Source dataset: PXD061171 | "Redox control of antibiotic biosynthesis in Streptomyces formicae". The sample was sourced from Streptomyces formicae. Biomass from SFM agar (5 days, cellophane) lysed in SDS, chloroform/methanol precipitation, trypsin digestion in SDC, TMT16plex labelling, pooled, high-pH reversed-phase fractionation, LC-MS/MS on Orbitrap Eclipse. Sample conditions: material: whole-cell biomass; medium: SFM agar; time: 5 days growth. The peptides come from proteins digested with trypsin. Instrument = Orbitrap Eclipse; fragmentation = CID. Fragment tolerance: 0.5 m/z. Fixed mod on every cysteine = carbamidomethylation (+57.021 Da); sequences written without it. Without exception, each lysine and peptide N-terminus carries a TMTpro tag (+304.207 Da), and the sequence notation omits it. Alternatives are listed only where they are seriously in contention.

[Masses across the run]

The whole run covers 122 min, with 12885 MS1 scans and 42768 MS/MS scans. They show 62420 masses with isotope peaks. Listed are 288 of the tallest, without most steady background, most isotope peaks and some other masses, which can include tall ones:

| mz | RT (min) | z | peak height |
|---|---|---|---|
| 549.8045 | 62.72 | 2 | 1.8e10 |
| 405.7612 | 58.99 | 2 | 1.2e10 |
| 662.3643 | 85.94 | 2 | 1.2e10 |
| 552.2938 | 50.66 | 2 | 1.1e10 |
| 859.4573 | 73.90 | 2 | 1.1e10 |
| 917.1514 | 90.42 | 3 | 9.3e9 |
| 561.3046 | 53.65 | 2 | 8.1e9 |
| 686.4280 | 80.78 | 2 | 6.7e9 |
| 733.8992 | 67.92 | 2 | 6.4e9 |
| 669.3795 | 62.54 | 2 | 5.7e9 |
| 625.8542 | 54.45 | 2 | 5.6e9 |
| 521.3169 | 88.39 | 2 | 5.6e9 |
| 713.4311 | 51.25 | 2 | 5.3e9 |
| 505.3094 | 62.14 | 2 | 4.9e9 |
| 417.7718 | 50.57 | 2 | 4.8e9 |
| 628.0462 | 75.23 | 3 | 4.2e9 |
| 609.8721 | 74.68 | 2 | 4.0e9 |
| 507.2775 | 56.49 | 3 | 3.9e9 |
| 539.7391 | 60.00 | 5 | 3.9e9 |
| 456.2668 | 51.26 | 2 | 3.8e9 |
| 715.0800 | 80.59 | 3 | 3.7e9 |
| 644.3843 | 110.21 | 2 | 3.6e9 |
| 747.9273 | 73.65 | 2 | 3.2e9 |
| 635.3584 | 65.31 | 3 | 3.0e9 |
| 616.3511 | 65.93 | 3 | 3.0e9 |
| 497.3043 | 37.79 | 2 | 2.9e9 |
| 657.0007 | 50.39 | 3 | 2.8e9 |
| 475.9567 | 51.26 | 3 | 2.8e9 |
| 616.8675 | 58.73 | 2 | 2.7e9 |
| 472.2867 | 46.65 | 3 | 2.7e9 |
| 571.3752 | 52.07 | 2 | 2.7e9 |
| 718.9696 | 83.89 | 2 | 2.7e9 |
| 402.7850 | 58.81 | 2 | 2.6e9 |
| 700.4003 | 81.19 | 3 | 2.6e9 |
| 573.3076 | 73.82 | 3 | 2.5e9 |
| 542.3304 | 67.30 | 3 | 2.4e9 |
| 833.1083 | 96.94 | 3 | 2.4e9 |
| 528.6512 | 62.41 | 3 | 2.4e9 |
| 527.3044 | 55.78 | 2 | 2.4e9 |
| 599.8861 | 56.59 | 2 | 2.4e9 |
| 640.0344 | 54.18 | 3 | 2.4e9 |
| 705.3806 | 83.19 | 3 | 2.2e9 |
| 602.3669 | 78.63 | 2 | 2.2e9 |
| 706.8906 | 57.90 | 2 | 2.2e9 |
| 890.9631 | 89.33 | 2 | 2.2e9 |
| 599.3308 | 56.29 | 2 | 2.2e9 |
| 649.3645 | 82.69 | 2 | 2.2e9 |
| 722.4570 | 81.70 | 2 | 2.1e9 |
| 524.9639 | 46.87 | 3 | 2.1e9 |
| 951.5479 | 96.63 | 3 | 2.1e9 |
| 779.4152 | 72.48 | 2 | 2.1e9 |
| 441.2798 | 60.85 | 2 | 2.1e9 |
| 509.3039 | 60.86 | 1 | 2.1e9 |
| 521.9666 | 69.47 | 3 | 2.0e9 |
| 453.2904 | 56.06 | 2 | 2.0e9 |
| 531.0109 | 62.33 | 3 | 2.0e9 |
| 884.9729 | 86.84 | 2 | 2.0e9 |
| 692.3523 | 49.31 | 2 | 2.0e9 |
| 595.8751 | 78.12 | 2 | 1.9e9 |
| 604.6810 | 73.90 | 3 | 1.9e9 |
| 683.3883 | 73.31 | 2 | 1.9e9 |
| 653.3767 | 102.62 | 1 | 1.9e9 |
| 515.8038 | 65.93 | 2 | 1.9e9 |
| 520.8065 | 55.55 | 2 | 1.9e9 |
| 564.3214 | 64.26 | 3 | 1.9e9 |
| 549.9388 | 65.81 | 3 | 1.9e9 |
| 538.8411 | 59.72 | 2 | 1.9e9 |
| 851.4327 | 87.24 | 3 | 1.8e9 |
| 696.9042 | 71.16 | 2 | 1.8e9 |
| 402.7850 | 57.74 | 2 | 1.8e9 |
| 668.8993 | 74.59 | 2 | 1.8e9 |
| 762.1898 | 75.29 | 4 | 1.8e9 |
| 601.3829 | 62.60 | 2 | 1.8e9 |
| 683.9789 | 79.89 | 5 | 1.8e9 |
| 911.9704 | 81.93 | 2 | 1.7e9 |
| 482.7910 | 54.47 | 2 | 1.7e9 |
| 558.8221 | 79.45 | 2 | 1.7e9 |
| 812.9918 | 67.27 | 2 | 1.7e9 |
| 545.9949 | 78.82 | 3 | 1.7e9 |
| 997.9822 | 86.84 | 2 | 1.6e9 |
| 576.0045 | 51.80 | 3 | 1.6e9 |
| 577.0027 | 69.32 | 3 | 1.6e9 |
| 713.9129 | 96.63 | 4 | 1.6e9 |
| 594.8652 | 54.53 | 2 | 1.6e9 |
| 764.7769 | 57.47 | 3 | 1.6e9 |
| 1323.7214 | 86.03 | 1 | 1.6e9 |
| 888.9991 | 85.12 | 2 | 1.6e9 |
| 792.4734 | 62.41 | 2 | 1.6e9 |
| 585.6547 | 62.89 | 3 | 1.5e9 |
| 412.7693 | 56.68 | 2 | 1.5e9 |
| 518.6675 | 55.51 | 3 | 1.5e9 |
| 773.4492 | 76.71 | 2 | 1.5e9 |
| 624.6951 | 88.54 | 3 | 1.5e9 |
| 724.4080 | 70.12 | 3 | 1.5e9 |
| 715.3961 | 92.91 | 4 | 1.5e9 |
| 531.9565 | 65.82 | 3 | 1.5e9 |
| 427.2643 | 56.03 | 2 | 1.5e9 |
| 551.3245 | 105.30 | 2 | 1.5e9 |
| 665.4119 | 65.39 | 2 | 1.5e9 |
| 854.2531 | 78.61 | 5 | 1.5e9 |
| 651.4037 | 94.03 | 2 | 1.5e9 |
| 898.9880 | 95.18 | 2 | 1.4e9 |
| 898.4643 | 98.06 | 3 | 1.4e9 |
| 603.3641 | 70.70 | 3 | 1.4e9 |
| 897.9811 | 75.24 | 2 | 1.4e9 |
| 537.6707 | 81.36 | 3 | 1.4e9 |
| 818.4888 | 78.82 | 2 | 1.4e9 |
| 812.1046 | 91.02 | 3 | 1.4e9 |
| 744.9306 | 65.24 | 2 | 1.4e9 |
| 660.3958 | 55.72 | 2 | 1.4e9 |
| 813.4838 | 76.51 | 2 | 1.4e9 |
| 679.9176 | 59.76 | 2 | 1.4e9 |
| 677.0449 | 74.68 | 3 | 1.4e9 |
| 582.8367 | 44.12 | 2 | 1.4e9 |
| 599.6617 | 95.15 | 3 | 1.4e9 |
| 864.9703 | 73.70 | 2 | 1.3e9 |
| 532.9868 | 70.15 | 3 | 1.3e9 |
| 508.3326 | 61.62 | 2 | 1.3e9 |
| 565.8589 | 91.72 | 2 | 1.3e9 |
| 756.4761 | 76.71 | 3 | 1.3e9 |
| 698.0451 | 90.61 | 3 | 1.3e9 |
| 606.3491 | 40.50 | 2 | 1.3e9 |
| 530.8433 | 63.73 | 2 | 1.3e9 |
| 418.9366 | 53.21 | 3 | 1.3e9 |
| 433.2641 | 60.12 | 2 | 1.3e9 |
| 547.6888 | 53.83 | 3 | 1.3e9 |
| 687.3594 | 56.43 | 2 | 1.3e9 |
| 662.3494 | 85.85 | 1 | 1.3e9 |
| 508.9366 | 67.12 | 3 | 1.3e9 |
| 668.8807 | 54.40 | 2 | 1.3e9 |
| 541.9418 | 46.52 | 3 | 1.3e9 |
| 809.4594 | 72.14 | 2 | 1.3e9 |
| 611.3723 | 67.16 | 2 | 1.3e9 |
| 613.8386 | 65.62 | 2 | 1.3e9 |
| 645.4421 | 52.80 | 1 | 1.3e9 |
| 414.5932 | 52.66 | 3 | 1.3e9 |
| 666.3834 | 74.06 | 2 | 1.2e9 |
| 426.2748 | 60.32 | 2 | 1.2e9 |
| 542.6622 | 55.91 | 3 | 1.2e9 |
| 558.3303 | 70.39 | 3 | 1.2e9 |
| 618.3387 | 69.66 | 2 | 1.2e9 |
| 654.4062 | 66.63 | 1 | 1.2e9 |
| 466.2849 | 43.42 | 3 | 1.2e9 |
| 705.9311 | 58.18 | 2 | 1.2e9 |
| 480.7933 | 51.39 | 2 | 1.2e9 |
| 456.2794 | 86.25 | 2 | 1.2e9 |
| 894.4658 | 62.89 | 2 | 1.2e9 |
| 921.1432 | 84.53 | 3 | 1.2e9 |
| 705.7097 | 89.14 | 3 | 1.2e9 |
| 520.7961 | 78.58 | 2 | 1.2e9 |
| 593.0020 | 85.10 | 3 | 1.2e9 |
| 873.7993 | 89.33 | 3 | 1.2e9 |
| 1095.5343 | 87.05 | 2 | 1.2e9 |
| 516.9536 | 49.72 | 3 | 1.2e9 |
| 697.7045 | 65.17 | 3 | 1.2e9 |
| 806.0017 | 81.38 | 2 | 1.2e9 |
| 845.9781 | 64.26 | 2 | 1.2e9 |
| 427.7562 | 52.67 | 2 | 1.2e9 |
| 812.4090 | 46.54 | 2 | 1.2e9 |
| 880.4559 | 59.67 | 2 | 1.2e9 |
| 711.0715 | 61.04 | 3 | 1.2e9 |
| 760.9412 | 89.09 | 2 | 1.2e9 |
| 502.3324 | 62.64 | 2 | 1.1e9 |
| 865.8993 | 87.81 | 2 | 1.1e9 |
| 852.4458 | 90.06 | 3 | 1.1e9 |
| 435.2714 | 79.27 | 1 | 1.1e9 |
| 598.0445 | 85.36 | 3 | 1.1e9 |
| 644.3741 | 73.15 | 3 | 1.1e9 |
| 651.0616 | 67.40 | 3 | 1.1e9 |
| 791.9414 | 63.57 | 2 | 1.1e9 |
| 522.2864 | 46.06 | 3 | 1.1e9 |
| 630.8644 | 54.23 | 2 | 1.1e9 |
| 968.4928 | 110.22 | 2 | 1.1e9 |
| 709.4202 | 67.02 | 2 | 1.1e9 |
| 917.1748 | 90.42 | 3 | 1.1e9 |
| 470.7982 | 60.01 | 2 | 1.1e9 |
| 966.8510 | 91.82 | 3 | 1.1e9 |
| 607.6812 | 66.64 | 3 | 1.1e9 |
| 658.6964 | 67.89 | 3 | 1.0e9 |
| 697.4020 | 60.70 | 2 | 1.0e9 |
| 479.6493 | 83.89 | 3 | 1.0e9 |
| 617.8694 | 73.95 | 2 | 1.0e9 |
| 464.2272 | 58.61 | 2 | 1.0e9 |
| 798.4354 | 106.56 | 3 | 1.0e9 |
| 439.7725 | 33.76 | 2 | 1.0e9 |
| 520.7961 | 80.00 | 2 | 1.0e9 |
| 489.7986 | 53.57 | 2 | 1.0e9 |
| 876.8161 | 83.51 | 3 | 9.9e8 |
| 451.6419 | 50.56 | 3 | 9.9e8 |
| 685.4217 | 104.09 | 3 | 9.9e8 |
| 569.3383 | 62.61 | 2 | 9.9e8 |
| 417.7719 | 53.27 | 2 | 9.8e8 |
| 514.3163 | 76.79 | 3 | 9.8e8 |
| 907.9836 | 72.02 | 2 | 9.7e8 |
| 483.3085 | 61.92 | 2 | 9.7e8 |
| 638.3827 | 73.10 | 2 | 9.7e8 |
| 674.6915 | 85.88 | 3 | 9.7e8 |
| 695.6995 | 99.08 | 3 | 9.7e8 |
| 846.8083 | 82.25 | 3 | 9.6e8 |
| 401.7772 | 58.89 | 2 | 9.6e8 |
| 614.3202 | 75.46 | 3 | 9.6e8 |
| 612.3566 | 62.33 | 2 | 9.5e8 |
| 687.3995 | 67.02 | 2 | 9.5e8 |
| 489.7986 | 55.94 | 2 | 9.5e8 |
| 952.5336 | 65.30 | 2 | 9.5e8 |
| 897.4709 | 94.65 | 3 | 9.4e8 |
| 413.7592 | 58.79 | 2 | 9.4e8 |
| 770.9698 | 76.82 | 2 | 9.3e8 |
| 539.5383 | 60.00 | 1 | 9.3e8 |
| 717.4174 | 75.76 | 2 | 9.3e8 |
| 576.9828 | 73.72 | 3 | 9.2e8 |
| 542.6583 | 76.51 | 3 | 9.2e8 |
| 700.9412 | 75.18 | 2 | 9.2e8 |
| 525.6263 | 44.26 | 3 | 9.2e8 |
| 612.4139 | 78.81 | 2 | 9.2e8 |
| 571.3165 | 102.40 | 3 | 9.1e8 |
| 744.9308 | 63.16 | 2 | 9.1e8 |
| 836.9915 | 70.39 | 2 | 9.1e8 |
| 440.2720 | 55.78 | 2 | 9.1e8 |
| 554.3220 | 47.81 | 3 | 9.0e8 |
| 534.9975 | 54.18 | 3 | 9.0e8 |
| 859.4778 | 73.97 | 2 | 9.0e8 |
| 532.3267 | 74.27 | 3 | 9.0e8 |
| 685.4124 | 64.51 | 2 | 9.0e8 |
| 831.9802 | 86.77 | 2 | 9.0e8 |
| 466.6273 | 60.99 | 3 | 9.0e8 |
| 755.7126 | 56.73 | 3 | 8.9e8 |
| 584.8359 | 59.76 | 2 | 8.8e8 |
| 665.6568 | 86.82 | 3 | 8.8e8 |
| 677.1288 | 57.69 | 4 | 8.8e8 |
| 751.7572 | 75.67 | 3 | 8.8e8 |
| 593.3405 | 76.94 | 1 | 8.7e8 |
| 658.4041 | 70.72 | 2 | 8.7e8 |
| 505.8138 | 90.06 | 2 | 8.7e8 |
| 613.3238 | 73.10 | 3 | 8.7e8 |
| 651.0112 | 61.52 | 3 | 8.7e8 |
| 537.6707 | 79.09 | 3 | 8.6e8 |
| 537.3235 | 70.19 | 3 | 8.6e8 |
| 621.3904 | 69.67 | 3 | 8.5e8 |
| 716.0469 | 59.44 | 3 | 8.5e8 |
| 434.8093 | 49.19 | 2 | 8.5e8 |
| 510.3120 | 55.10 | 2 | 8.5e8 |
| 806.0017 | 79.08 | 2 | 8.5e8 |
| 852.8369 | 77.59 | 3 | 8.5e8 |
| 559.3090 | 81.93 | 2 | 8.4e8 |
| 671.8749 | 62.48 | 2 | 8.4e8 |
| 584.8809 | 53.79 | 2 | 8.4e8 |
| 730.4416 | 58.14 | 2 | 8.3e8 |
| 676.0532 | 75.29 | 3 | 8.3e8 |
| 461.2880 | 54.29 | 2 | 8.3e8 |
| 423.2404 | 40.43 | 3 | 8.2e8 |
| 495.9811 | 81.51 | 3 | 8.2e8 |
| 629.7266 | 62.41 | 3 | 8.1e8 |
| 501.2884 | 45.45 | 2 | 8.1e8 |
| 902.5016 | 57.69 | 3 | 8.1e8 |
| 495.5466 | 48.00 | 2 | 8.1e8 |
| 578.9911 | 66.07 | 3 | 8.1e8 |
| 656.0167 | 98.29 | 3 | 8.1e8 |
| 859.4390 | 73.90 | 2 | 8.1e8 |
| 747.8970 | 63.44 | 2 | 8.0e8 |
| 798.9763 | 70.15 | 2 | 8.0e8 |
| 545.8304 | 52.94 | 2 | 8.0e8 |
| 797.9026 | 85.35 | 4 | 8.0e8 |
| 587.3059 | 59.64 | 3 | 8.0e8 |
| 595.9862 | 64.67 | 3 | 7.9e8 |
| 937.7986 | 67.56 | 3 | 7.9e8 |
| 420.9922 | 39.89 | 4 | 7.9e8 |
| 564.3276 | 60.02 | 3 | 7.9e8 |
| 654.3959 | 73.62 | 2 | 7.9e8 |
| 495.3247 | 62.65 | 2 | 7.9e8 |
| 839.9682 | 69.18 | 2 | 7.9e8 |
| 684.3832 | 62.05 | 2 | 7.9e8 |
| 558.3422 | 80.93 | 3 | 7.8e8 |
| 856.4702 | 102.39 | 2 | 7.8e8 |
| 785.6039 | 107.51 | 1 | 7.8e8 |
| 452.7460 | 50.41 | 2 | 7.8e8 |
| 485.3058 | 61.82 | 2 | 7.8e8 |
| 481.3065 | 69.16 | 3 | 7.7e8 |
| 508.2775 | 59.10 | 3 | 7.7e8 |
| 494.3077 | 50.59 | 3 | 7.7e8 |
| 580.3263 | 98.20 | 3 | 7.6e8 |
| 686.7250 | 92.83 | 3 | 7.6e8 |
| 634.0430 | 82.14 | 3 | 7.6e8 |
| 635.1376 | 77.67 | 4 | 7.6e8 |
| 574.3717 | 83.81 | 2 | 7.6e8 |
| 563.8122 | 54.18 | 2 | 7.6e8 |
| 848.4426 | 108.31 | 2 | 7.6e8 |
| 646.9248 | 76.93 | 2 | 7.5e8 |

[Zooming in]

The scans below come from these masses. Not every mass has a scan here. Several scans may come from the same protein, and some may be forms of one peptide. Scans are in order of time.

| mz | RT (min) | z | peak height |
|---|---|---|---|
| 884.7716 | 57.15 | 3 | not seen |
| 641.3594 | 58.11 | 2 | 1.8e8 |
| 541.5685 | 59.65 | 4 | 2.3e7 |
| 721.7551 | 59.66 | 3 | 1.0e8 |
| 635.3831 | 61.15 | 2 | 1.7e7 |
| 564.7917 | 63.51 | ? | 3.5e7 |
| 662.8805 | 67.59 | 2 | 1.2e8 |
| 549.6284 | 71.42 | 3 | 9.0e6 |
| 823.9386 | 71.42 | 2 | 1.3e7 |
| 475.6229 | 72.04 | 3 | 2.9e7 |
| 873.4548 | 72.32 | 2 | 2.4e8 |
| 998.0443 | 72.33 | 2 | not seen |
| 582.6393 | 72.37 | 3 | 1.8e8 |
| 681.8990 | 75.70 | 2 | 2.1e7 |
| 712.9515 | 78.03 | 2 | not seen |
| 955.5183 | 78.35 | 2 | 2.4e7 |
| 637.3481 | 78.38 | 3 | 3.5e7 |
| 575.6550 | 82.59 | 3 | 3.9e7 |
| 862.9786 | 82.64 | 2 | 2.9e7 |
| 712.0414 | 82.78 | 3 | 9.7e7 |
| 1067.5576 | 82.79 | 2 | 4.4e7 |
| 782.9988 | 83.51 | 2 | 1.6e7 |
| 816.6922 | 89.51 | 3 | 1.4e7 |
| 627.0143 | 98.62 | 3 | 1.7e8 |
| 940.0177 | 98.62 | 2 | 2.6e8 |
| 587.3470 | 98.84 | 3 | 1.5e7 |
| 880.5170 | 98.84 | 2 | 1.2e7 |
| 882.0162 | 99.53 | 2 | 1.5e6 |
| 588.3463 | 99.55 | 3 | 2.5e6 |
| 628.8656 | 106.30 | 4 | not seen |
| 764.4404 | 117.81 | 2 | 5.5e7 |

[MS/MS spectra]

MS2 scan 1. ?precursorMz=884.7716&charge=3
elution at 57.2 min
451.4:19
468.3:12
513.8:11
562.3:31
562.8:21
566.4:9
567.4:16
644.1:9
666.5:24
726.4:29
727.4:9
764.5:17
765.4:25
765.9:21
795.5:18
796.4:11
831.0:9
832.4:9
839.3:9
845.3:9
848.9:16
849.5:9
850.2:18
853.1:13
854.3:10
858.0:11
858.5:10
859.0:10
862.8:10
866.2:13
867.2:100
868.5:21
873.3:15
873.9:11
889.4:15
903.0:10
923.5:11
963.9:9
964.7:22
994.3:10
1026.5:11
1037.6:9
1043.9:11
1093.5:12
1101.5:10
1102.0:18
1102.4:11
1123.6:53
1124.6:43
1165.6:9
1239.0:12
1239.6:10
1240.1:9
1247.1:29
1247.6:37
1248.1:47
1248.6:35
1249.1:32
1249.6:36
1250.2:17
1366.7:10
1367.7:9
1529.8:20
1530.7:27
ID: YVVEQNQSNYPHYCDK
How sure: almost certain
Protein: Chitinase (KY5_7324c, A0A291QLA3)
Peaks accounted for:
451.4,y1+
566.4,y2+
726.4,y3+
889.4,y4+
1026.5,y5+
513.8,y5++
1123.6,y6+
562.3,y6++
994.3,y13++
468.3,b1+
567.4,b2+
666.5,b3+
795.5,b4+
923.5,b5+
1037.6,b6+
1165.6,b7+
1366.7,b9+
1529.8,b10+
765.4,b10++
963.9,b13++
1101.5,b15++
1043.9,b14++ or y14++
727.4,y3+ 13C
796.4,b4+ 13C
1124.6,y6+ 13C
1367.7,b9+ 13C

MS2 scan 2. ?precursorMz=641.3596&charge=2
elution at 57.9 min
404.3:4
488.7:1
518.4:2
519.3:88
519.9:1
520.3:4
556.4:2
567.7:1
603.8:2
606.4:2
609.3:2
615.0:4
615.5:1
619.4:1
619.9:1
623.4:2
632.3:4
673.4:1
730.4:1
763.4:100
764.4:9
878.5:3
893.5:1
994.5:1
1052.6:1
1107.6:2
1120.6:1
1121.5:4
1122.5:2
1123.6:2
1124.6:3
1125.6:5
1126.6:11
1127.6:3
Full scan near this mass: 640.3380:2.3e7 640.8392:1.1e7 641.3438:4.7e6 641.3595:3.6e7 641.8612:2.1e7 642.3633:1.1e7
ID: VDPGGYTIR
How sure: almost certain
Protein: Methyltransferase domain-containing protein (KY5_1944c, A0A291Q5S7)
Peaks accounted for:
763.4,y7+
878.5,y8+
404.3,b1+
519.3,b2+
673.4,b4+
730.4,b5+
893.5,b6+
994.5,b7+
1107.6,b8+
632.3,precursor-H2O++
764.4,y7+ 13C

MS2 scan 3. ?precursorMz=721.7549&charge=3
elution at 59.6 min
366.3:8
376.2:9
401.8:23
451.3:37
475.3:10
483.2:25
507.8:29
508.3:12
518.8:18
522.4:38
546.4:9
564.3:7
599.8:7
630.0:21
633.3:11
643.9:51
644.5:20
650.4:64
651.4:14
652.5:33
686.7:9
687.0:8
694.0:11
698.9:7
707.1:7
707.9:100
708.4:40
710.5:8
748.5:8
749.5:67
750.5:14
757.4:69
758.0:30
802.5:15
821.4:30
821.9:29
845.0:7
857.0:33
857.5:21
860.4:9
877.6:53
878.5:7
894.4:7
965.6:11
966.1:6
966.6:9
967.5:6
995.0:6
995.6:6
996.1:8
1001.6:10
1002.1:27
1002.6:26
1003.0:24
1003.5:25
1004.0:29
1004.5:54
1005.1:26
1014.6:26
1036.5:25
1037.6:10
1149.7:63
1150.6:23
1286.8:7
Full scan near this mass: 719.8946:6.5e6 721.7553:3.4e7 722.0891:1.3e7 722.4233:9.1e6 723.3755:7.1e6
ID: AVAGQAYALHQVQAK
How sure: almost certain
Protein: Neopullulanase / Maltodextrin glucosidase (KY5_2221c, A0A291Q692)
Peaks accounted for:
451.3,y1+
522.4,y2+
650.4,y3+
749.5,y4+
877.6,y5+
1014.6,y6+
507.8,y6++
564.3,y7++
599.8,y8++
845.0,y13++
894.4,y14++
376.2,b1+
475.3,b2+
546.4,b3+
802.5,b6+
965.6,b7+
483.2,b7++
1036.5,b8+
518.8,b8++
1149.7,b9+
1286.8,b10+
643.9,b10++
707.9,b11++
757.4,b12++
821.4,b13++
857.0,b14++
698.9,b11-H2O++
748.5,b12-H2O++
651.4,y3+ 13C
750.5,y4+ 13C
878.5,y5+ 13C
1037.6,b8+ 13C
1150.6,b9+ 13C

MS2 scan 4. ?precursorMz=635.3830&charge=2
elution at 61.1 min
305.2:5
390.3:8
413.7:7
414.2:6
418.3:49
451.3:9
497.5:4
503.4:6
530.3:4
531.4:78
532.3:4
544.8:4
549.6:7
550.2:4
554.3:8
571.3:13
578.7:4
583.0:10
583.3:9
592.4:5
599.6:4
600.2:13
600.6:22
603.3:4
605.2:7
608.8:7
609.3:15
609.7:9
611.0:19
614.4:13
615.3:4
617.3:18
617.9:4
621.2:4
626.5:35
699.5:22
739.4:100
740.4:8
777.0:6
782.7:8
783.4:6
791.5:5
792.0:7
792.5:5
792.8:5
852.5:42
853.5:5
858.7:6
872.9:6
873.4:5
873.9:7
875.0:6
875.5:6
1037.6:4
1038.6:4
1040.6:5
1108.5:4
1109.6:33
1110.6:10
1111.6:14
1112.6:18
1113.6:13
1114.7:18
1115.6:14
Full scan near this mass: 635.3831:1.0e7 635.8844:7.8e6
ID: LIPAPGGQGR
How sure: almost certain
Protein: Uncharacterized protein (KY5_6286, A0A291QIJ6)
Peaks accounted for:
571.3,y6+
739.4,y8+
852.5,y9+
418.3,b1+
531.4,b2+
699.5,b4+
554.3,y6-NH3+
390.3,a1+
503.4,a2+
600.6,a3+
626.5,precursor-H2O++
532.3,b2+ 13C
740.4,y8+ 13C

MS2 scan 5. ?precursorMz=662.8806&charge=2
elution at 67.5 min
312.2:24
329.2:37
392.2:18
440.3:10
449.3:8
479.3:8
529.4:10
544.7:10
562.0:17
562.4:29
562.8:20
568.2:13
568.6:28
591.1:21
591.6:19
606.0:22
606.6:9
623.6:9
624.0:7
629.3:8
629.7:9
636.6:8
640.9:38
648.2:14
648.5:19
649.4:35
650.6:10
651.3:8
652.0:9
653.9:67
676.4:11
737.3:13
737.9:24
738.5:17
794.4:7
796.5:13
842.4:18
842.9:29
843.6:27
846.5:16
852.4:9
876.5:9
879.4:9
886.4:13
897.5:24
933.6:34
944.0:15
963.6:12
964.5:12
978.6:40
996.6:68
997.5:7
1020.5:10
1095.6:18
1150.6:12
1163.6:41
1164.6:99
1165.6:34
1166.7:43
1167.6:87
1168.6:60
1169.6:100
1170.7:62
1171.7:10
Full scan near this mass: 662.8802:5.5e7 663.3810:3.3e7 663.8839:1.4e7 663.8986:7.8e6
ID: SSGIFTVPGR
How sure: almost certain
Protein: Neopullulanase / Maltodextrin glucosidase (KY5_2221c, A0A291Q692)
Peaks accounted for:
329.2,y3+
529.4,y5+
676.4,y6+
846.5,y8+
933.6,y9+
392.2,b1+
479.3,b2+
649.4,b4+
796.5,b5+
897.5,b6+
996.6,b7+
1150.6,b9+
312.2,y3-NH3+
879.4,b6-H2O+
978.6,b7-H2O+
653.9,precursor-H2O++
997.5,b7+ 13C

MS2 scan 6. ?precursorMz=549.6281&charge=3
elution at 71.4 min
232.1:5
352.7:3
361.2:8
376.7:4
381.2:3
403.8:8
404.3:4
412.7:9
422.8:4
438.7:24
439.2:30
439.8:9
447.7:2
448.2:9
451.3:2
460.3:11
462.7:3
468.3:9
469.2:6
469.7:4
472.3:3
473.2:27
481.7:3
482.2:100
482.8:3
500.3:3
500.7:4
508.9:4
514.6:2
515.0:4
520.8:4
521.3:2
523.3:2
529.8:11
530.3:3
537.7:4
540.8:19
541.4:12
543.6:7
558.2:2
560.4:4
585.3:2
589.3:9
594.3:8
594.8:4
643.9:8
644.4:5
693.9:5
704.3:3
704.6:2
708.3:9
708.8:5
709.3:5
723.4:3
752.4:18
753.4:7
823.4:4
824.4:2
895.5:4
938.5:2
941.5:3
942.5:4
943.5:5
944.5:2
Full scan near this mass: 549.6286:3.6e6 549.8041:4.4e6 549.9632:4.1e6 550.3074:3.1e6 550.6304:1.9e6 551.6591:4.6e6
ID: LAAYTAYEVEGR
How sure: highly likely
Protein: Neopullulanase / Maltodextrin glucosidase (KY5_2221c, A0A291Q692)
Peaks accounted for:
232.1,y2+
361.2,y3+
460.3,y4+
589.3,y5+
752.4,y6+
376.7,y6++
823.4,y7+
560.4,b3+
723.4,b4+
895.5,b6+
448.2,b6++
529.8,b7++
594.3,b8++
708.3,b10++
439.2,b6-H2O++
753.4,y6+ 13C

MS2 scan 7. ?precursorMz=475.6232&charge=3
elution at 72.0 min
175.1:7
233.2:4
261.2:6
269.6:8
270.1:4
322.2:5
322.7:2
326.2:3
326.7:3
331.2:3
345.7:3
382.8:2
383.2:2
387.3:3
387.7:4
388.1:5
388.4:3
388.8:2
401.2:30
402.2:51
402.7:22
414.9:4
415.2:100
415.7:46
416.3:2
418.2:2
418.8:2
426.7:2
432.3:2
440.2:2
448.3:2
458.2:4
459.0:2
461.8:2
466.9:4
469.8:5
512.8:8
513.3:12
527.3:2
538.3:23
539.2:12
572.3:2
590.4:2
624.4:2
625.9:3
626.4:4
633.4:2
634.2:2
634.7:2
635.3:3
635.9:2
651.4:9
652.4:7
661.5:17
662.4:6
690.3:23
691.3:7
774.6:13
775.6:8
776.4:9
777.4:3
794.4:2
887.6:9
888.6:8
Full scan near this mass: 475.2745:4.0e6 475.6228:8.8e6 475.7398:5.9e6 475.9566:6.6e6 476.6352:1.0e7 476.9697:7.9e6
ID: LATALLHPER
How sure: almost certain
Protein: Uncharacterized protein (KY5_6286, A0A291QIJ6)
Peaks accounted for:
175.1,y1+
401.2,y3+
538.3,y4+
651.4,y5+
326.2,y5++
382.8,y6++
590.4,b3+
661.5,b4+
774.6,b5+
387.7,b5++
887.6,b6+
513.3,b7++
625.9,b9++
662.4,b4+ 13C
775.6,b5+ 13C

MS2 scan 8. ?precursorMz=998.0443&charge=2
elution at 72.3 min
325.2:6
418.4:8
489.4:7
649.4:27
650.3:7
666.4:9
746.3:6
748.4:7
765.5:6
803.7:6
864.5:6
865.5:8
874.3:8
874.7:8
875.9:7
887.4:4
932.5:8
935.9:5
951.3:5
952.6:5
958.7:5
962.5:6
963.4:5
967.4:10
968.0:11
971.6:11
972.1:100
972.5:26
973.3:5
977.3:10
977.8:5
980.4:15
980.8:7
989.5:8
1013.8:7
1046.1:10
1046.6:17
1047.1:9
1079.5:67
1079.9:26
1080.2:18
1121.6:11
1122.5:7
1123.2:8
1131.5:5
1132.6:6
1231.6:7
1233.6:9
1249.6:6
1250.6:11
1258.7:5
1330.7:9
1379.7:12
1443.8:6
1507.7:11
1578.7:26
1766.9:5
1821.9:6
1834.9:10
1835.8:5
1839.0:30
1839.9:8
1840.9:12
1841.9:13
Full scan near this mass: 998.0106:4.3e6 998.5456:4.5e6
ID: LAQEQGAEVVLTGYGR
How sure: highly likely
Protein: Enoyl-[acyl-carrier-protein] reductase [NADH] (KY5_6749, A0A291QJR2)
Peaks accounted for:
666.4,y6+
765.5,y7+
864.5,y8+
1121.6,y11+
1249.6,y12+
418.4,b1+
489.4,b2+
746.3,b4+
874.7,b5+
1131.5,b8+
649.4,y6-NH3+
748.4,y7-NH3+
1046.6,y10-H2O+
1231.6,y12-H2O+
650.3,y6-NH3+ 13C
1122.5,y11+ 13C

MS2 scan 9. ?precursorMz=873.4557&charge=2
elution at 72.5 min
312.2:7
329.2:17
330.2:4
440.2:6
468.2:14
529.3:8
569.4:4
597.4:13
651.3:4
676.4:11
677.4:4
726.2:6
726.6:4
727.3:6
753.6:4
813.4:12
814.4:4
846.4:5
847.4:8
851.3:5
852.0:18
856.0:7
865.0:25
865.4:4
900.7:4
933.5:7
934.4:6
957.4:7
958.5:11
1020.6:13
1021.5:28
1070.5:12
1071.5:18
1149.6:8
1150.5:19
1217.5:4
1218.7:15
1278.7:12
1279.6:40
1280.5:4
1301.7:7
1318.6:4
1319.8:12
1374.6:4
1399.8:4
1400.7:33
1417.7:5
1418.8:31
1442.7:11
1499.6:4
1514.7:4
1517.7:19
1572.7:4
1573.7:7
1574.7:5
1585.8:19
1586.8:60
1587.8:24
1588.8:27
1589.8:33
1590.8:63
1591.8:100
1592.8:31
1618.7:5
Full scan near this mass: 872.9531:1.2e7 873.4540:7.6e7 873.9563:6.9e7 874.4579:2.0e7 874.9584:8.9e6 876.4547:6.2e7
Compared with scan 5, this peptide measures about 421.15 Da heavier. Recurring here: that scan's y3+, y5+, y6+, y8+ and y9+. Shifted by that mass: that scan's b1+ to 813.4 (b4+ here), b4+ to 1070.5 (b7+ here), b5+ to 1217.5 (b8+ here), b6+ to 1318.6 (b9+ here), b7+ to 1417.7 (b10+ here).
ID: YEESSGIFTVPGR
How sure: almost certain
Protein: Neopullulanase / Maltodextrin glucosidase (KY5_2221c, A0A291Q692)
Peaks accounted for:
329.2,y3+
529.3,y5+
676.4,y6+
846.4,y8+
933.5,y9+
1020.6,y10+
1149.6,y11+
1278.7,y12+
468.2,b1+
597.4,b2+
726.2,b3+
813.4,b4+
957.4,b6+
1070.5,b7+
1217.5,b8+
1318.6,b9+
1417.7,b10+
1514.7,b11+
312.2,y3-NH3+
1399.8,b10-H2O+
440.2,a1+
569.4,a2+
677.4,y6+ 13C
814.4,b4+ 13C

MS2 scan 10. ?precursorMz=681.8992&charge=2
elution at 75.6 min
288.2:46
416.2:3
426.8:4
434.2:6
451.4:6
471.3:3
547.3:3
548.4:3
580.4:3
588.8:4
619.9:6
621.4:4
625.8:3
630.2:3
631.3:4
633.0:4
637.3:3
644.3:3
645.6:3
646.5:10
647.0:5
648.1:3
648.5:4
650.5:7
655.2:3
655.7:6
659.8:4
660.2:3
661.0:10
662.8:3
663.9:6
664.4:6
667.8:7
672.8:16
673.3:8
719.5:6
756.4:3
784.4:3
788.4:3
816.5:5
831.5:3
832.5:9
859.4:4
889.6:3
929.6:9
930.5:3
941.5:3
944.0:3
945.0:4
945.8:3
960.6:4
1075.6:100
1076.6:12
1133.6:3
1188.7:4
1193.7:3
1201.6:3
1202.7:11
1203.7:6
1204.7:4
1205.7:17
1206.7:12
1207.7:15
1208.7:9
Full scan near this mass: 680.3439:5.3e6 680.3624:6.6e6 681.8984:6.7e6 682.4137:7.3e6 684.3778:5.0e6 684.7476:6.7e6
ID: ELTALGADLR
How sure: almost certain
Protein: Deoxyribodipyrimidine photolyase (KY5_4394c, A0A291QCQ9)
Peaks accounted for:
288.2,y2+
644.3,y6+
816.5,y8+
929.6,y9+
434.2,b1+
547.3,b2+
648.5,b3+
719.5,b4+
832.5,b5+
889.6,b6+
960.6,b7+
1075.6,b8+
1188.7,b9+
672.8,precursor-H2O++
930.5,y9+ 13C
1076.6,b8+ 13C

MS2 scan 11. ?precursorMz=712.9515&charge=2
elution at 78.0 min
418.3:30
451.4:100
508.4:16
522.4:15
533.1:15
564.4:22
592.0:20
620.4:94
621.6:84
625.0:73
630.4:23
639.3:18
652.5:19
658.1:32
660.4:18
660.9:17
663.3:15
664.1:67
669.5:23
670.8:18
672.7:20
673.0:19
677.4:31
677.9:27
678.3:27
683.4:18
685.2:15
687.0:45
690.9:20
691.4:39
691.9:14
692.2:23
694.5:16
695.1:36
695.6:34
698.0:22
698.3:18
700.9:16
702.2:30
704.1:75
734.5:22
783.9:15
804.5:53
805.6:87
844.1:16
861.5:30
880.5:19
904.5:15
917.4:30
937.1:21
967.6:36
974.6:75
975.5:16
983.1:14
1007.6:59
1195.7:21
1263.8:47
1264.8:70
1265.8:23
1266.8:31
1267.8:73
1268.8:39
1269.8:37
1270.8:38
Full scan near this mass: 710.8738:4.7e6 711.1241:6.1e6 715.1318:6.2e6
ID: LSDALGIK
How sure: almost certain
Protein: Carrier domain-containing protein (KY5_3453, A0A291Q9U1)
Peaks accounted for:
451.4,y1+
564.4,y2+
734.5,y4+
805.6,y5+
1007.6,y7+
418.3,b1+
620.4,b3+
691.4,b4+
804.5,b5+
861.5,b6+
974.6,b7+
704.1,precursor-H2O++
975.5,b7+ 13C

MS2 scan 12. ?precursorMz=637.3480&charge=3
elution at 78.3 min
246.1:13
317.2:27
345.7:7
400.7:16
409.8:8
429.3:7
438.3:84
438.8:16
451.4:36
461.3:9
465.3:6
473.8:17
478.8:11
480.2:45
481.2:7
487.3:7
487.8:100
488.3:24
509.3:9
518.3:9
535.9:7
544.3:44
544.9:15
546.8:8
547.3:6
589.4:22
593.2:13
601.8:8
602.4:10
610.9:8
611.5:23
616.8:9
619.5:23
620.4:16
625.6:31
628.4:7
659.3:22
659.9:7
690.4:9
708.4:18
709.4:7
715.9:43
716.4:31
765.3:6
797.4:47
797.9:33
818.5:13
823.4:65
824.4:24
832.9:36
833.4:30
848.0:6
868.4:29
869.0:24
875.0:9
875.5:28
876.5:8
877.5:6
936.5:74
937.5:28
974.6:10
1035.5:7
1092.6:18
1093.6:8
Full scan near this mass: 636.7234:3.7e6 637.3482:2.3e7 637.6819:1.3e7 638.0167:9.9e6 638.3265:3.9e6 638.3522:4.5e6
ID: GVQTQGVLDDLYAAR
How sure: almost certain
Protein: Neopullulanase / Maltodextrin glucosidase (KY5_2221c, A0A291Q692)
Peaks accounted for:
246.1,y2+
317.2,y3+
480.2,y4+
708.4,y6+
823.4,y7+
936.5,y8+
1035.5,y9+
518.3,y9++
1092.6,y10+
546.8,y10++
610.9,y11++
461.3,b2+
589.4,b3+
690.4,b4+
818.5,b5+
409.8,b5++
875.5,b6+
438.3,b6++
974.6,b7+
487.8,b7++
544.3,b8++
659.3,b10++
715.9,b11++
797.4,b12++
832.9,b13++
868.4,b14++
509.3,y9-H2O++
478.8,b7-H2O++
481.2,y4+ 13C
709.4,y6+ 13C
824.4,y7+ 13C
876.5,b6+ 13C
937.5,y8+ 13C
1093.6,y10+ 13C

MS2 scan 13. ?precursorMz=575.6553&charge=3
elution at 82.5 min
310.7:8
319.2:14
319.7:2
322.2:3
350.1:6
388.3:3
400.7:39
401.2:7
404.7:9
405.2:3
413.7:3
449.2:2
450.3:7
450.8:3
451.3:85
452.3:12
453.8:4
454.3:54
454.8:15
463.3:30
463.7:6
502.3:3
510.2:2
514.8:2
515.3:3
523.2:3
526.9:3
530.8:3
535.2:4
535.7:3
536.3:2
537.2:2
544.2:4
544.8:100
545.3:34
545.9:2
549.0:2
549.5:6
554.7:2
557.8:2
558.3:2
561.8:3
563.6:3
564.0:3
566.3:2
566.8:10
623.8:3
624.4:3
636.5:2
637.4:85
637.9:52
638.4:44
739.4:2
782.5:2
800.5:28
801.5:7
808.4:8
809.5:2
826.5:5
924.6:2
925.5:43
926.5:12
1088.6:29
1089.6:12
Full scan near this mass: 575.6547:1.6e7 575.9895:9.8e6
ID: EGTFSVYWK
How sure: highly likely
Not ruled out: EGFTSVYWK (less likely)
These differ by one swap of neighbours.
Protein: ErfK/YbiS/YcfS/YnhG family protein (KY5_4987c, A0A291QEZ3)
Fragments explained for the leading candidate:
451.3,y1+
637.4,y2+
319.2,y2++
800.5,y3+
400.7,y3++
450.3,y4++
739.4,b4+
826.5,b5+
413.7,b5++
925.5,b6+
1088.6,b7+
544.8,b7++
637.9,b8++
782.5,y3-H2O+
808.4,b5-H2O+
404.7,b5-H2O++
454.3,b6-H2O++
463.3,b6++ or a2+
452.3,y1+ 13C
801.5,y3+ 13C
809.5,b5-H2O+ 13C
926.5,b6+ 13C
1089.6,b7+ 13C

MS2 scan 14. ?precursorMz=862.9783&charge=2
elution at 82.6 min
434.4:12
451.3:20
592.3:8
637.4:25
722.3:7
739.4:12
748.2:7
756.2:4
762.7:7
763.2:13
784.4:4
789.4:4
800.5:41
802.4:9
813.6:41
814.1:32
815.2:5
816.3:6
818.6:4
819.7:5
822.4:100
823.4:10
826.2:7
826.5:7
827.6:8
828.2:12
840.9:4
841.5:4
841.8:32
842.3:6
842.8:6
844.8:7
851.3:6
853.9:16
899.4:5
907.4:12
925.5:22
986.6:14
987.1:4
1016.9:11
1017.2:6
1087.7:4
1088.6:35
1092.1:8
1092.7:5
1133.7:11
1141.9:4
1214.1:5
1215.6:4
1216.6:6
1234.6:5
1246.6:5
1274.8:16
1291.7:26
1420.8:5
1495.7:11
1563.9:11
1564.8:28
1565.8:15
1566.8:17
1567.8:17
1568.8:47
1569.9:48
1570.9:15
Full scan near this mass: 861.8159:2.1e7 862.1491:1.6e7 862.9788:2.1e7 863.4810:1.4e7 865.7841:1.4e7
Same neutral mass as scan 13, in a different charge state and at about the same time. The peaks in common include that scan's b4+, b5+, b6+, b7+, y1+, y2+ and y3+.
ID: EGTFSVYWK
How sure: almost certain
Protein: ErfK/YbiS/YcfS/YnhG family protein (KY5_4987c, A0A291QEZ3)
Peaks accounted for:
451.3,y1+
637.4,y2+
800.5,y3+
899.4,y4+
986.6,y5+
1133.7,y6+
1234.6,y7+
1291.7,y8+
592.3,b3+
739.4,b4+
826.5,b5+
925.5,b6+
1088.6,b7+
1274.8,b8+
1216.6,y7-H2O+
907.4,b6-H2O+
1246.6,a8+
434.4,b1+ or y1-NH3+
853.9,precursor-H2O++

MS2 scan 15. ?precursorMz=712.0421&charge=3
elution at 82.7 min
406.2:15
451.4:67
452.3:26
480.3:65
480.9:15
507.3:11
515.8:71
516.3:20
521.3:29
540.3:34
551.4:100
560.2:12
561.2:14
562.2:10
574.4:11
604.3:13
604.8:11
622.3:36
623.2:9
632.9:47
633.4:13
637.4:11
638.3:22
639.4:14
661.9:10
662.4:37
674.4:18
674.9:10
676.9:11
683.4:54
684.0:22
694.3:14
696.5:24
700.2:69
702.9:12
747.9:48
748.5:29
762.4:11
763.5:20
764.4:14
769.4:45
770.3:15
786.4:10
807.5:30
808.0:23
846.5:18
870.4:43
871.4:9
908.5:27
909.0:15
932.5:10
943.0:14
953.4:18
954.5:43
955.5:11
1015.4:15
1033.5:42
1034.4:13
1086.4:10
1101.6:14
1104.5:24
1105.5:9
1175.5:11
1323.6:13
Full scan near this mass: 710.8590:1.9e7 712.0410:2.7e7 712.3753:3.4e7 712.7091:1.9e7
ID: VGLTGNLAAYTFTDSSGR
How sure: almost certain
Protein: Neopullulanase / Maltodextrin glucosidase (KY5_2221c, A0A291Q692)
Peaks accounted for:
406.2,y4+
521.3,y5+
622.3,y6+
769.4,y7+
870.4,y8+
1033.5,y9+
1104.5,y10+
1175.5,y11+
574.4,b3+
846.5,b6+
1101.6,b9+
551.4,b9++
632.9,b10++
683.4,b11++
807.5,b13++
908.5,b15++
604.3,y6-H2O+
1015.4,y9-H2O+
674.4,b11-H2O++
747.9,b12-H2O++
943.0,b16-H2O++
623.2,y6+ 13C
770.3,y7+ 13C
871.4,y8+ 13C
1034.4,y9+ 13C
1105.5,y10+ 13C

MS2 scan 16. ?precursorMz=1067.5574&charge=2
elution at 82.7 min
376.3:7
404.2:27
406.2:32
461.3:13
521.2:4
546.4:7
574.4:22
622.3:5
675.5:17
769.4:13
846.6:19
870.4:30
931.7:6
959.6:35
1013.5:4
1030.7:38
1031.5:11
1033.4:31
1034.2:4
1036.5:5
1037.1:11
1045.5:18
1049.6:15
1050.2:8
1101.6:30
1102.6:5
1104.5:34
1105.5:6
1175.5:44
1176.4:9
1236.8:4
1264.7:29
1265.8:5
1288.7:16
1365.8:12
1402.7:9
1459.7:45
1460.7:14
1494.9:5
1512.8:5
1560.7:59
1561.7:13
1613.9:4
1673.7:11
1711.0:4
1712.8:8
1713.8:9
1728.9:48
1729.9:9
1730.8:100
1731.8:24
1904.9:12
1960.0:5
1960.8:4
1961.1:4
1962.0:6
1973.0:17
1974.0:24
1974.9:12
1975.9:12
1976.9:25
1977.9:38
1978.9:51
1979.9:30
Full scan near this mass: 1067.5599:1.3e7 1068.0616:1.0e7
The same neutral mass as scan 15, in a different charge state and at about the same time. The peaks in common include scan 15's y4+, y5+, y6+, y7+, y8+, y9+, y10+ and y11+.
ID: VGLTGNLAAYTFTDSSGR
How sure: almost certain
Protein: Neopullulanase / Maltodextrin glucosidase (KY5_2221c, A0A291Q692)
Peaks accounted for:
406.2,y4+
521.2,y5+
622.3,y6+
769.4,y7+
870.4,y8+
1033.4,y9+
1104.5,y10+
1175.5,y11+
1288.7,y12+
1402.7,y13+
1459.7,y14+
1560.7,y15+
1673.7,y16+
1730.8,y17+
404.2,b1+
461.3,b2+
574.4,b3+
675.5,b4+
846.6,b6+
959.6,b7+
1030.7,b8+
1101.6,b9+
1264.7,b10+
1365.8,b11+
1512.8,b12+
1613.9,b13+
1728.9,b14+
1960.0,b17+
1712.8,y17-H2O+
1013.5,b8-NH3+
1494.9,b12-H2O+
1711.0,b14-H2O+
376.3,a1+
546.4,a3+
931.7,a7+
1236.8,a10+
1031.5,b8+ 13C
1034.2,y9+ 13C
1102.6,b9+ 13C
1105.5,y10+ 13C
1176.4,y11+ 13C
1265.8,b10+ 13C
1460.7,y14+ 13C
1561.7,y15+ 13C
1729.9,b14+ 13C
1731.8,y17+ 13C

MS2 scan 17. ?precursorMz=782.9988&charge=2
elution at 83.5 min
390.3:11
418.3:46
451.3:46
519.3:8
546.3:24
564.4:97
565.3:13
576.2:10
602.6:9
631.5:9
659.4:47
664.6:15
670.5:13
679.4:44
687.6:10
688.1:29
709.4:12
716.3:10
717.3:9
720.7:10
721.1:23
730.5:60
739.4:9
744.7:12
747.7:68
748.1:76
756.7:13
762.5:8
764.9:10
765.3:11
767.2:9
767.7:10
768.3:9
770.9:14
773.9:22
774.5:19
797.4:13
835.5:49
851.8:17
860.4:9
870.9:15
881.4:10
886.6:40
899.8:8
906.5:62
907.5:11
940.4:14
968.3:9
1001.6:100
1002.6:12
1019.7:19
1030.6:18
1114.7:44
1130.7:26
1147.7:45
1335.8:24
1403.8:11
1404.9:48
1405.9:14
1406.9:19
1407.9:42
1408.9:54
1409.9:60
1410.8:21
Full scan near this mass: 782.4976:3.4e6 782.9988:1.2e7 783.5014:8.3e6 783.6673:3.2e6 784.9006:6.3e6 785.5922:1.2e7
ID: IQIAGVDIK
How sure: almost certain
Protein: Protein-export membrane protein SecF (secF, A0A291Q488)
Peaks accounted for:
451.3,y1+
564.4,y2+
679.4,y3+
835.5,y5+
906.5,y6+
1019.7,y7+
1147.7,y8+
418.3,b1+
546.3,b2+
659.4,b3+
730.5,b4+
886.6,b6+
1001.6,b7+
1114.7,b8+
1130.7,y8-NH3+
390.3,a1+
631.5,a3+
773.9,precursor-H2O++
565.3,y2+ 13C
907.5,y6+ 13C

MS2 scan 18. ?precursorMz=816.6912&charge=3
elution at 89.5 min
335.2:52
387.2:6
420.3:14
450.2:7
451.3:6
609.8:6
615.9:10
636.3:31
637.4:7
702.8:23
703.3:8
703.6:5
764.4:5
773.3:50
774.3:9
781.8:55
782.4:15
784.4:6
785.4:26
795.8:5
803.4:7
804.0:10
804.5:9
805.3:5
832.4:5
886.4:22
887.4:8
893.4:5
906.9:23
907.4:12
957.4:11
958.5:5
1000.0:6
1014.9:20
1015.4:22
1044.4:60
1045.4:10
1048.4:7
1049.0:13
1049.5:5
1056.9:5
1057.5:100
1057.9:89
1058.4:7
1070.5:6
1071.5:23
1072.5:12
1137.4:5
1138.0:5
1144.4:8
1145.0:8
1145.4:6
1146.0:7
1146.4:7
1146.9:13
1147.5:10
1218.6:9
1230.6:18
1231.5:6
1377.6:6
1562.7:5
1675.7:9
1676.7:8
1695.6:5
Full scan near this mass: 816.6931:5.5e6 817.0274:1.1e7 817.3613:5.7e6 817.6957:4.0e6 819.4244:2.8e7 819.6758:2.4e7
ID: N(deam)SYDSGDWFNALHWDCR
How sure: almost certain
Protein: Neopullulanase / Maltodextrin glucosidase (KY5_2221c, A0A291Q692)
Peaks accounted for:
335.2,y2+
450.2,y3+
636.3,y4+
773.3,y5+
387.2,y5++
886.4,y6+
957.4,y7+
1071.5,y8+
1218.6,y9+
609.8,y9++
702.8,y10++
832.4,y13++
1015.4,y16++
420.3,b1+
785.4,b4+
1044.4,b7+
1230.6,b8+
615.9,b8++
1377.6,b9+
1562.7,b11+
781.8,b11++
1675.7,b12+
906.9,b13++
1000.0,b14++
1057.5,b15++
1137.4,b16++
637.4,y4+ 13C
774.3,y5+ 13C
887.4,y6+ 13C
958.5,y7+ 13C
1045.4,b7+ 13C
1072.5,y8+ 13C
1231.5,b8+ 13C
1676.7,b12+ 13C

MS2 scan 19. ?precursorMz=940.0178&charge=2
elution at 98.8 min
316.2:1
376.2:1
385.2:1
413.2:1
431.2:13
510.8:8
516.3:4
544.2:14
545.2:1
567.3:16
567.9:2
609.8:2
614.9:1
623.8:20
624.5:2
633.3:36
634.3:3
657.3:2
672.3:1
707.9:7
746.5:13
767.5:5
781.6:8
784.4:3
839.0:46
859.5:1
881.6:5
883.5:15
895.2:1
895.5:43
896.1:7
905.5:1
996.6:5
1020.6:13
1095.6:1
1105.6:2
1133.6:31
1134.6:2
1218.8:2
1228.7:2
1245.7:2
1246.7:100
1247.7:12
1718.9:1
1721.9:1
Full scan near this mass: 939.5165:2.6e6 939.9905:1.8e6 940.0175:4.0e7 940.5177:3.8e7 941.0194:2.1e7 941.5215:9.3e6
ID: AGTSYVHLLPAFDIA
How sure: almost certain
Protein: Neopullulanase / Maltodextrin glucosidase (KY5_2221c, A0A291Q692)
Peaks accounted for:
633.3,y6+
746.5,y7+
996.6,y9+
784.4,b5+
883.5,b6+
1020.6,b7+
510.8,b7++
1133.6,b8+
567.3,b8++
1246.7,b9+
623.8,b9++
707.9,b11++
781.6,b12++
839.0,b13++
895.5,b14++
516.3,b3-H2O+
767.5,b5-NH3+
1228.7,b9-H2O+
634.3,y6+ 13C
1134.6,b8+ 13C
1247.7,b9+ 13C

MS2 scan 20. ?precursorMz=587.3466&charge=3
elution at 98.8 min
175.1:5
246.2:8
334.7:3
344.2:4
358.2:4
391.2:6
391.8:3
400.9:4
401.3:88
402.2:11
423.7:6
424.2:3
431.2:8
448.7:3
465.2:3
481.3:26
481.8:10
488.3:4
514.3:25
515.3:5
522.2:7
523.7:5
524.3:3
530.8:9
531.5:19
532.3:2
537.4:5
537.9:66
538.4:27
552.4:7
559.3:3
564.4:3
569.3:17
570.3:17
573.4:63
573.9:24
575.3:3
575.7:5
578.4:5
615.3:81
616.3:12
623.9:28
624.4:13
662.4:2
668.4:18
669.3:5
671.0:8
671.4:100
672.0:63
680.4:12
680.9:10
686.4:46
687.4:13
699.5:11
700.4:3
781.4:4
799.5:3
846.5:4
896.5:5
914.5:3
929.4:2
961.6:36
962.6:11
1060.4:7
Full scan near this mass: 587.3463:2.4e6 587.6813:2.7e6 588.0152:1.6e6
ID: LLPAFDIATIPER
How sure: almost certain
Protein: Neopullulanase / Maltodextrin glucosidase (KY5_2221c, A0A291Q692)
Peaks accounted for:
175.1,y1+
401.3,y3+
514.3,y4+
686.4,y6+
799.5,y7+
914.5,y8+
672.0,y12++
699.5,b4+
846.5,b5+
961.6,b6+
481.3,b6++
537.9,b7++
573.4,b8++
623.9,b9++
680.4,b10++
668.4,y6-H2O+
334.7,y6-H2O++
781.4,y7-H2O+
896.5,y8-H2O+
564.4,b8-H2O++
531.5,y9++ or b2+
615.3,y5+ or y11++
402.2,y3+ 13C
515.3,y4+ 13C
687.4,y6+ 13C
700.4,b4+ 13C
962.6,b6+ 13C

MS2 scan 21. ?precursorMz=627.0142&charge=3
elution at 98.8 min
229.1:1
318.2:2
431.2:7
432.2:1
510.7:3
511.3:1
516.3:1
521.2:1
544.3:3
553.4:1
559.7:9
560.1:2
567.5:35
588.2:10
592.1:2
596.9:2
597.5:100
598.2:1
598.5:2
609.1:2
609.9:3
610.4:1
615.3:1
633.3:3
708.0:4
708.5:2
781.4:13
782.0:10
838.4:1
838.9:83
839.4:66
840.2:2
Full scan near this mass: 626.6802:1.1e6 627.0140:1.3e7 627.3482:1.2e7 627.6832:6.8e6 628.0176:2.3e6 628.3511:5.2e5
The same neutral mass as scan 19, in a different charge state and at about the same time. Recurring here: that scan's b7++, b8++, b11++, b12++, b13++ and y6+.
ID: AGTSYVHLLPAFDIA
How sure: highly likely
Protein: Neopullulanase / Maltodextrin glucosidase (KY5_2221c, A0A291Q692)
Peaks accounted for:
318.2,y3+
633.3,y6+
510.7,b7++
567.5,b8++
708.0,b11++
781.4,b12++
838.9,b13++

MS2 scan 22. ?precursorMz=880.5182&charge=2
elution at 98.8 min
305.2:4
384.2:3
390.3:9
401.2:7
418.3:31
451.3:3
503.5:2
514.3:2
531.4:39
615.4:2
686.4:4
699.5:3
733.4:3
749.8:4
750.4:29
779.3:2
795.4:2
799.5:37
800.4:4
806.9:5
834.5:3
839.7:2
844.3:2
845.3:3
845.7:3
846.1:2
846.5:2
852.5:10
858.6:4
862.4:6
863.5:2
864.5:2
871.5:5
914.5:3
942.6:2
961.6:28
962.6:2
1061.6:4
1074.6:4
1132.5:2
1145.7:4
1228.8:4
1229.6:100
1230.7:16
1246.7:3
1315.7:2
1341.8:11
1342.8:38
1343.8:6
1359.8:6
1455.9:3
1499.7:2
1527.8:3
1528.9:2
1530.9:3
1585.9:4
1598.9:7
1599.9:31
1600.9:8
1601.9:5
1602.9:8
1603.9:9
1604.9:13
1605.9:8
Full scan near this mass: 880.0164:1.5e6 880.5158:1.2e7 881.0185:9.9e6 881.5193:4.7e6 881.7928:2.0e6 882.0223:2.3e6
Same neutral mass as scan 20, in a different charge state and at about the same time. The peaks in common include that scan's b4+, b5+, b6+, y3+, y4+, y6+, y7+ and y8+.
ID: LLPAFDIATIPER
How sure: almost certain
Protein: Neopullulanase / Maltodextrin glucosidase (KY5_2221c, A0A291Q692)
Peaks accounted for:
401.2,y3+
514.3,y4+
615.4,y5+
686.4,y6+
799.5,y7+
914.5,y8+
1061.6,y9+
1229.6,y11+
1342.8,y12+
418.3,b1+
531.4,b2+
699.5,b4+
846.5,b5+
961.6,b6+
1074.6,b7+
1145.7,b8+
1246.7,b9+
1359.8,b10+
1585.9,b12+
384.2,y3-NH3+
1228.8,b9-H2O+
1341.8,b10-H2O+
390.3,a1+
503.5,a2+
871.5,precursor-H2O++
800.4,y7+ 13C
962.6,b6+ 13C
1230.7,y11+ 13C
1343.8,y12+ 13C

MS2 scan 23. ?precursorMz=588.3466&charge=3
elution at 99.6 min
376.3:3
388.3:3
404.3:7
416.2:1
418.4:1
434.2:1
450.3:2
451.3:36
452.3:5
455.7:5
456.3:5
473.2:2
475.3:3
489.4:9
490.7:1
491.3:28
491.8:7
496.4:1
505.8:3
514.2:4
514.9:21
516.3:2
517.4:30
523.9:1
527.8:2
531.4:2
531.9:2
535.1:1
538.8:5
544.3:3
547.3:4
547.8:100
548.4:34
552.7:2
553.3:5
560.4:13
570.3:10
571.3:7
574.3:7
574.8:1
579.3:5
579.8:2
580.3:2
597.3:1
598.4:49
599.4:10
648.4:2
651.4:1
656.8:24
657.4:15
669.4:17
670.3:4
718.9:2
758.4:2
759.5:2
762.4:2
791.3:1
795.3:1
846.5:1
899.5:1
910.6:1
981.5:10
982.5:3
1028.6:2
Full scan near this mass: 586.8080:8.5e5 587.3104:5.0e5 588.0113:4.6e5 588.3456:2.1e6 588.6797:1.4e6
ID: ETLFDALAFK
How sure: almost certain
Protein: Neopullulanase / Maltodextrin glucosidase (KY5_2221c, A0A291Q692)
Peaks accounted for:
451.3,y1+
598.4,y2+
669.4,y3+
455.7,b5++
981.5,b6+
491.3,b6++
547.8,b7++
517.4,b2-H2O+
538.8,b7-H2O++
574.3,b8-H2O++
452.3,y1+ 13C
599.4,y2+ 13C
670.3,y3+ 13C
982.5,b6+ 13C

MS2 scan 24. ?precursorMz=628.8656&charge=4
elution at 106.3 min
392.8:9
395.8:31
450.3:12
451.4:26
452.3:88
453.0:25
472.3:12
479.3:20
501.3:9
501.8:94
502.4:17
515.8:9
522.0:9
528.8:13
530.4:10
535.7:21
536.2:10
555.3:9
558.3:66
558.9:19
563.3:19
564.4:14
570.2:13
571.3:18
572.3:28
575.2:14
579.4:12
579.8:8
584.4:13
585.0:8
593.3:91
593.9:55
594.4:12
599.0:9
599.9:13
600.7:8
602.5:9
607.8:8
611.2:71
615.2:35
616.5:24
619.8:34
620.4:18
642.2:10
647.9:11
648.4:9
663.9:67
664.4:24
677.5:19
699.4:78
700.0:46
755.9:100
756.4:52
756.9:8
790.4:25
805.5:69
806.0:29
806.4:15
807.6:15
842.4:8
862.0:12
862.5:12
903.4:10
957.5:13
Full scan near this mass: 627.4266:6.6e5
ID: ATAELLVIAQDLADGRVPVTR
How sure: almost certain
Protein: Uncharacterized protein (KY5_6286, A0A291QIJ6)
Peaks accounted for:
472.3,y4+
571.3,y5+
599.9,y11++
663.9,y12++
699.4,y13++
755.9,y14++
805.5,y15++
862.0,y16++
677.5,b4+
790.4,b5+
903.4,b6+
807.6,b13++
530.4,b3-H2O+

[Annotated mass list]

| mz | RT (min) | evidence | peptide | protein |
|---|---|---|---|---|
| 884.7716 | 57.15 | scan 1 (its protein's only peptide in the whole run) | YVVEQNQSNYPHYCDK | Chitinase (A0A291QLA3) (rests on one peptide) |
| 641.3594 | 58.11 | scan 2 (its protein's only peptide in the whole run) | VDPGGYTIR | Methyltransferase domain-containing protein (A0A291Q5S7) (rests on one peptide) |
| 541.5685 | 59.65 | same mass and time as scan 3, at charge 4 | AVAGQAYALHQVQAK | Neopullulanase / Maltodextrin glucosidase (A0A291Q692) |
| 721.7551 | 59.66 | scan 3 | AVAGQAYALHQVQAK | Neopullulanase / Maltodextrin glucosidase (A0A291Q692) |
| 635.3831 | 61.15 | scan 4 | LIPAPGGQGR | Uncharacterized protein (A0A291QIJ6) |
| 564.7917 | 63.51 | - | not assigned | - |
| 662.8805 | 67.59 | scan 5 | SSGIFTVPGR | Neopullulanase / Maltodextrin glucosidase (A0A291Q692) |
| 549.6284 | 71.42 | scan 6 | LAAYTAYEVEGR | Neopullulanase / Maltodextrin glucosidase (A0A291Q692) |
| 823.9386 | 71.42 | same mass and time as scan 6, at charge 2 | LAAYTAYEVEGR | Neopullulanase / Maltodextrin glucosidase (A0A291Q692) |
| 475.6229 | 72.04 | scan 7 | LATALLHPER | Uncharacterized protein (A0A291QIJ6) |
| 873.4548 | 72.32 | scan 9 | YEESSGIFTVPGR | Neopullulanase / Maltodextrin glucosidase (A0A291Q692) |
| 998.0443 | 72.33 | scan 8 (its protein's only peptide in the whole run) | LAQEQGAEVVLTGYGR | Enoyl-[acyl-carrier-protein] reductase [NADH] (A0A291QJR2) (rests on one peptide) |
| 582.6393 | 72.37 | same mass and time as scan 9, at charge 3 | YEESSGIFTVPGR | Neopullulanase / Maltodextrin glucosidase (A0A291Q692) |
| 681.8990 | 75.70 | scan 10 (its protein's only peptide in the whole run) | ELTALGADLR | Deoxyribodipyrimidine photolyase (A0A291QCQ9) (rests on one peptide) |
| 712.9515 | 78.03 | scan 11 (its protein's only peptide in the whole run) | LSDALGIK | Carrier domain-containing protein (A0A291Q9U1) (rests on one peptide) |
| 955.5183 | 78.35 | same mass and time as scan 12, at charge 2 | GVQTQGVLDDLYAAR | Neopullulanase / Maltodextrin glucosidase (A0A291Q692) |
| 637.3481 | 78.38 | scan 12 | GVQTQGVLDDLYAAR | Neopullulanase / Maltodextrin glucosidase (A0A291Q692) |
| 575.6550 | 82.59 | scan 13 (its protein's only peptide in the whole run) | EGTFSVYWK | ErfK/YbiS/YcfS/YnhG family protein (A0A291QEZ3) (rests on one peptide) |
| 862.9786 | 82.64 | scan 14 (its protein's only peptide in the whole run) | EGTFSVYWK | ErfK/YbiS/YcfS/YnhG family protein (A0A291QEZ3) (rests on one peptide) |
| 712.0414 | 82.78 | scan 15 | VGLTGNLAAYTFTDSSGR | Neopullulanase / Maltodextrin glucosidase (A0A291Q692) |
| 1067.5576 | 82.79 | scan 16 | VGLTGNLAAYTFTDSSGR | Neopullulanase / Maltodextrin glucosidase (A0A291Q692) |
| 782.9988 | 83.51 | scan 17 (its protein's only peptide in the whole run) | IQIAGVDIK | secF (rests on one peptide) |
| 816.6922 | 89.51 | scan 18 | N(deam)SYDSGDWFNALHWDCR | Neopullulanase / Maltodextrin glucosidase (A0A291Q692) |
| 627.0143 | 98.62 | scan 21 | AGTSYVHLLPAFDIA | Neopullulanase / Maltodextrin glucosidase (A0A291Q692) |
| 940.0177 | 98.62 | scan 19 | AGTSYVHLLPAFDIA | Neopullulanase / Maltodextrin glucosidase (A0A291Q692) |
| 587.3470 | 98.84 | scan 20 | LLPAFDIATIPER | Neopullulanase / Maltodextrin glucosidase (A0A291Q692) |
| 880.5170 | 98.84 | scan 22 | LLPAFDIATIPER | Neopullulanase / Maltodextrin glucosidase (A0A291Q692) |
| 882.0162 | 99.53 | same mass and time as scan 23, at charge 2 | ETLFDALAFK | Neopullulanase / Maltodextrin glucosidase (A0A291Q692) |
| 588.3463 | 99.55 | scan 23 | ETLFDALAFK | Neopullulanase / Maltodextrin glucosidase (A0A291Q692) |
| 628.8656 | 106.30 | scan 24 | ATAELLVIAQDLADGRVPVTR | Uncharacterized protein (A0A291QIJ6) |
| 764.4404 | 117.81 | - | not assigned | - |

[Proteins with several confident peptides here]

- Scans 3, 5, 6, 9, 12, 15, 16, 18, 19, 20, 21, 22 and 23: 10 peptides of Neopullulanase / Maltodextrin glucosidase (KY5_2221c, A0A291Q692). These scans cover residues 115-126, 155-169, 339-358, 633-650, 683-692, 737-753, 859-873 and 884-896 of its 906 residues.
- Scans 4, 7 and 24: 3 peptides of Uncharacterized protein (KY5_6286, A0A291QIJ6). These scans cover residues 21-30, 455-464 and 637-657 of its 813 residues.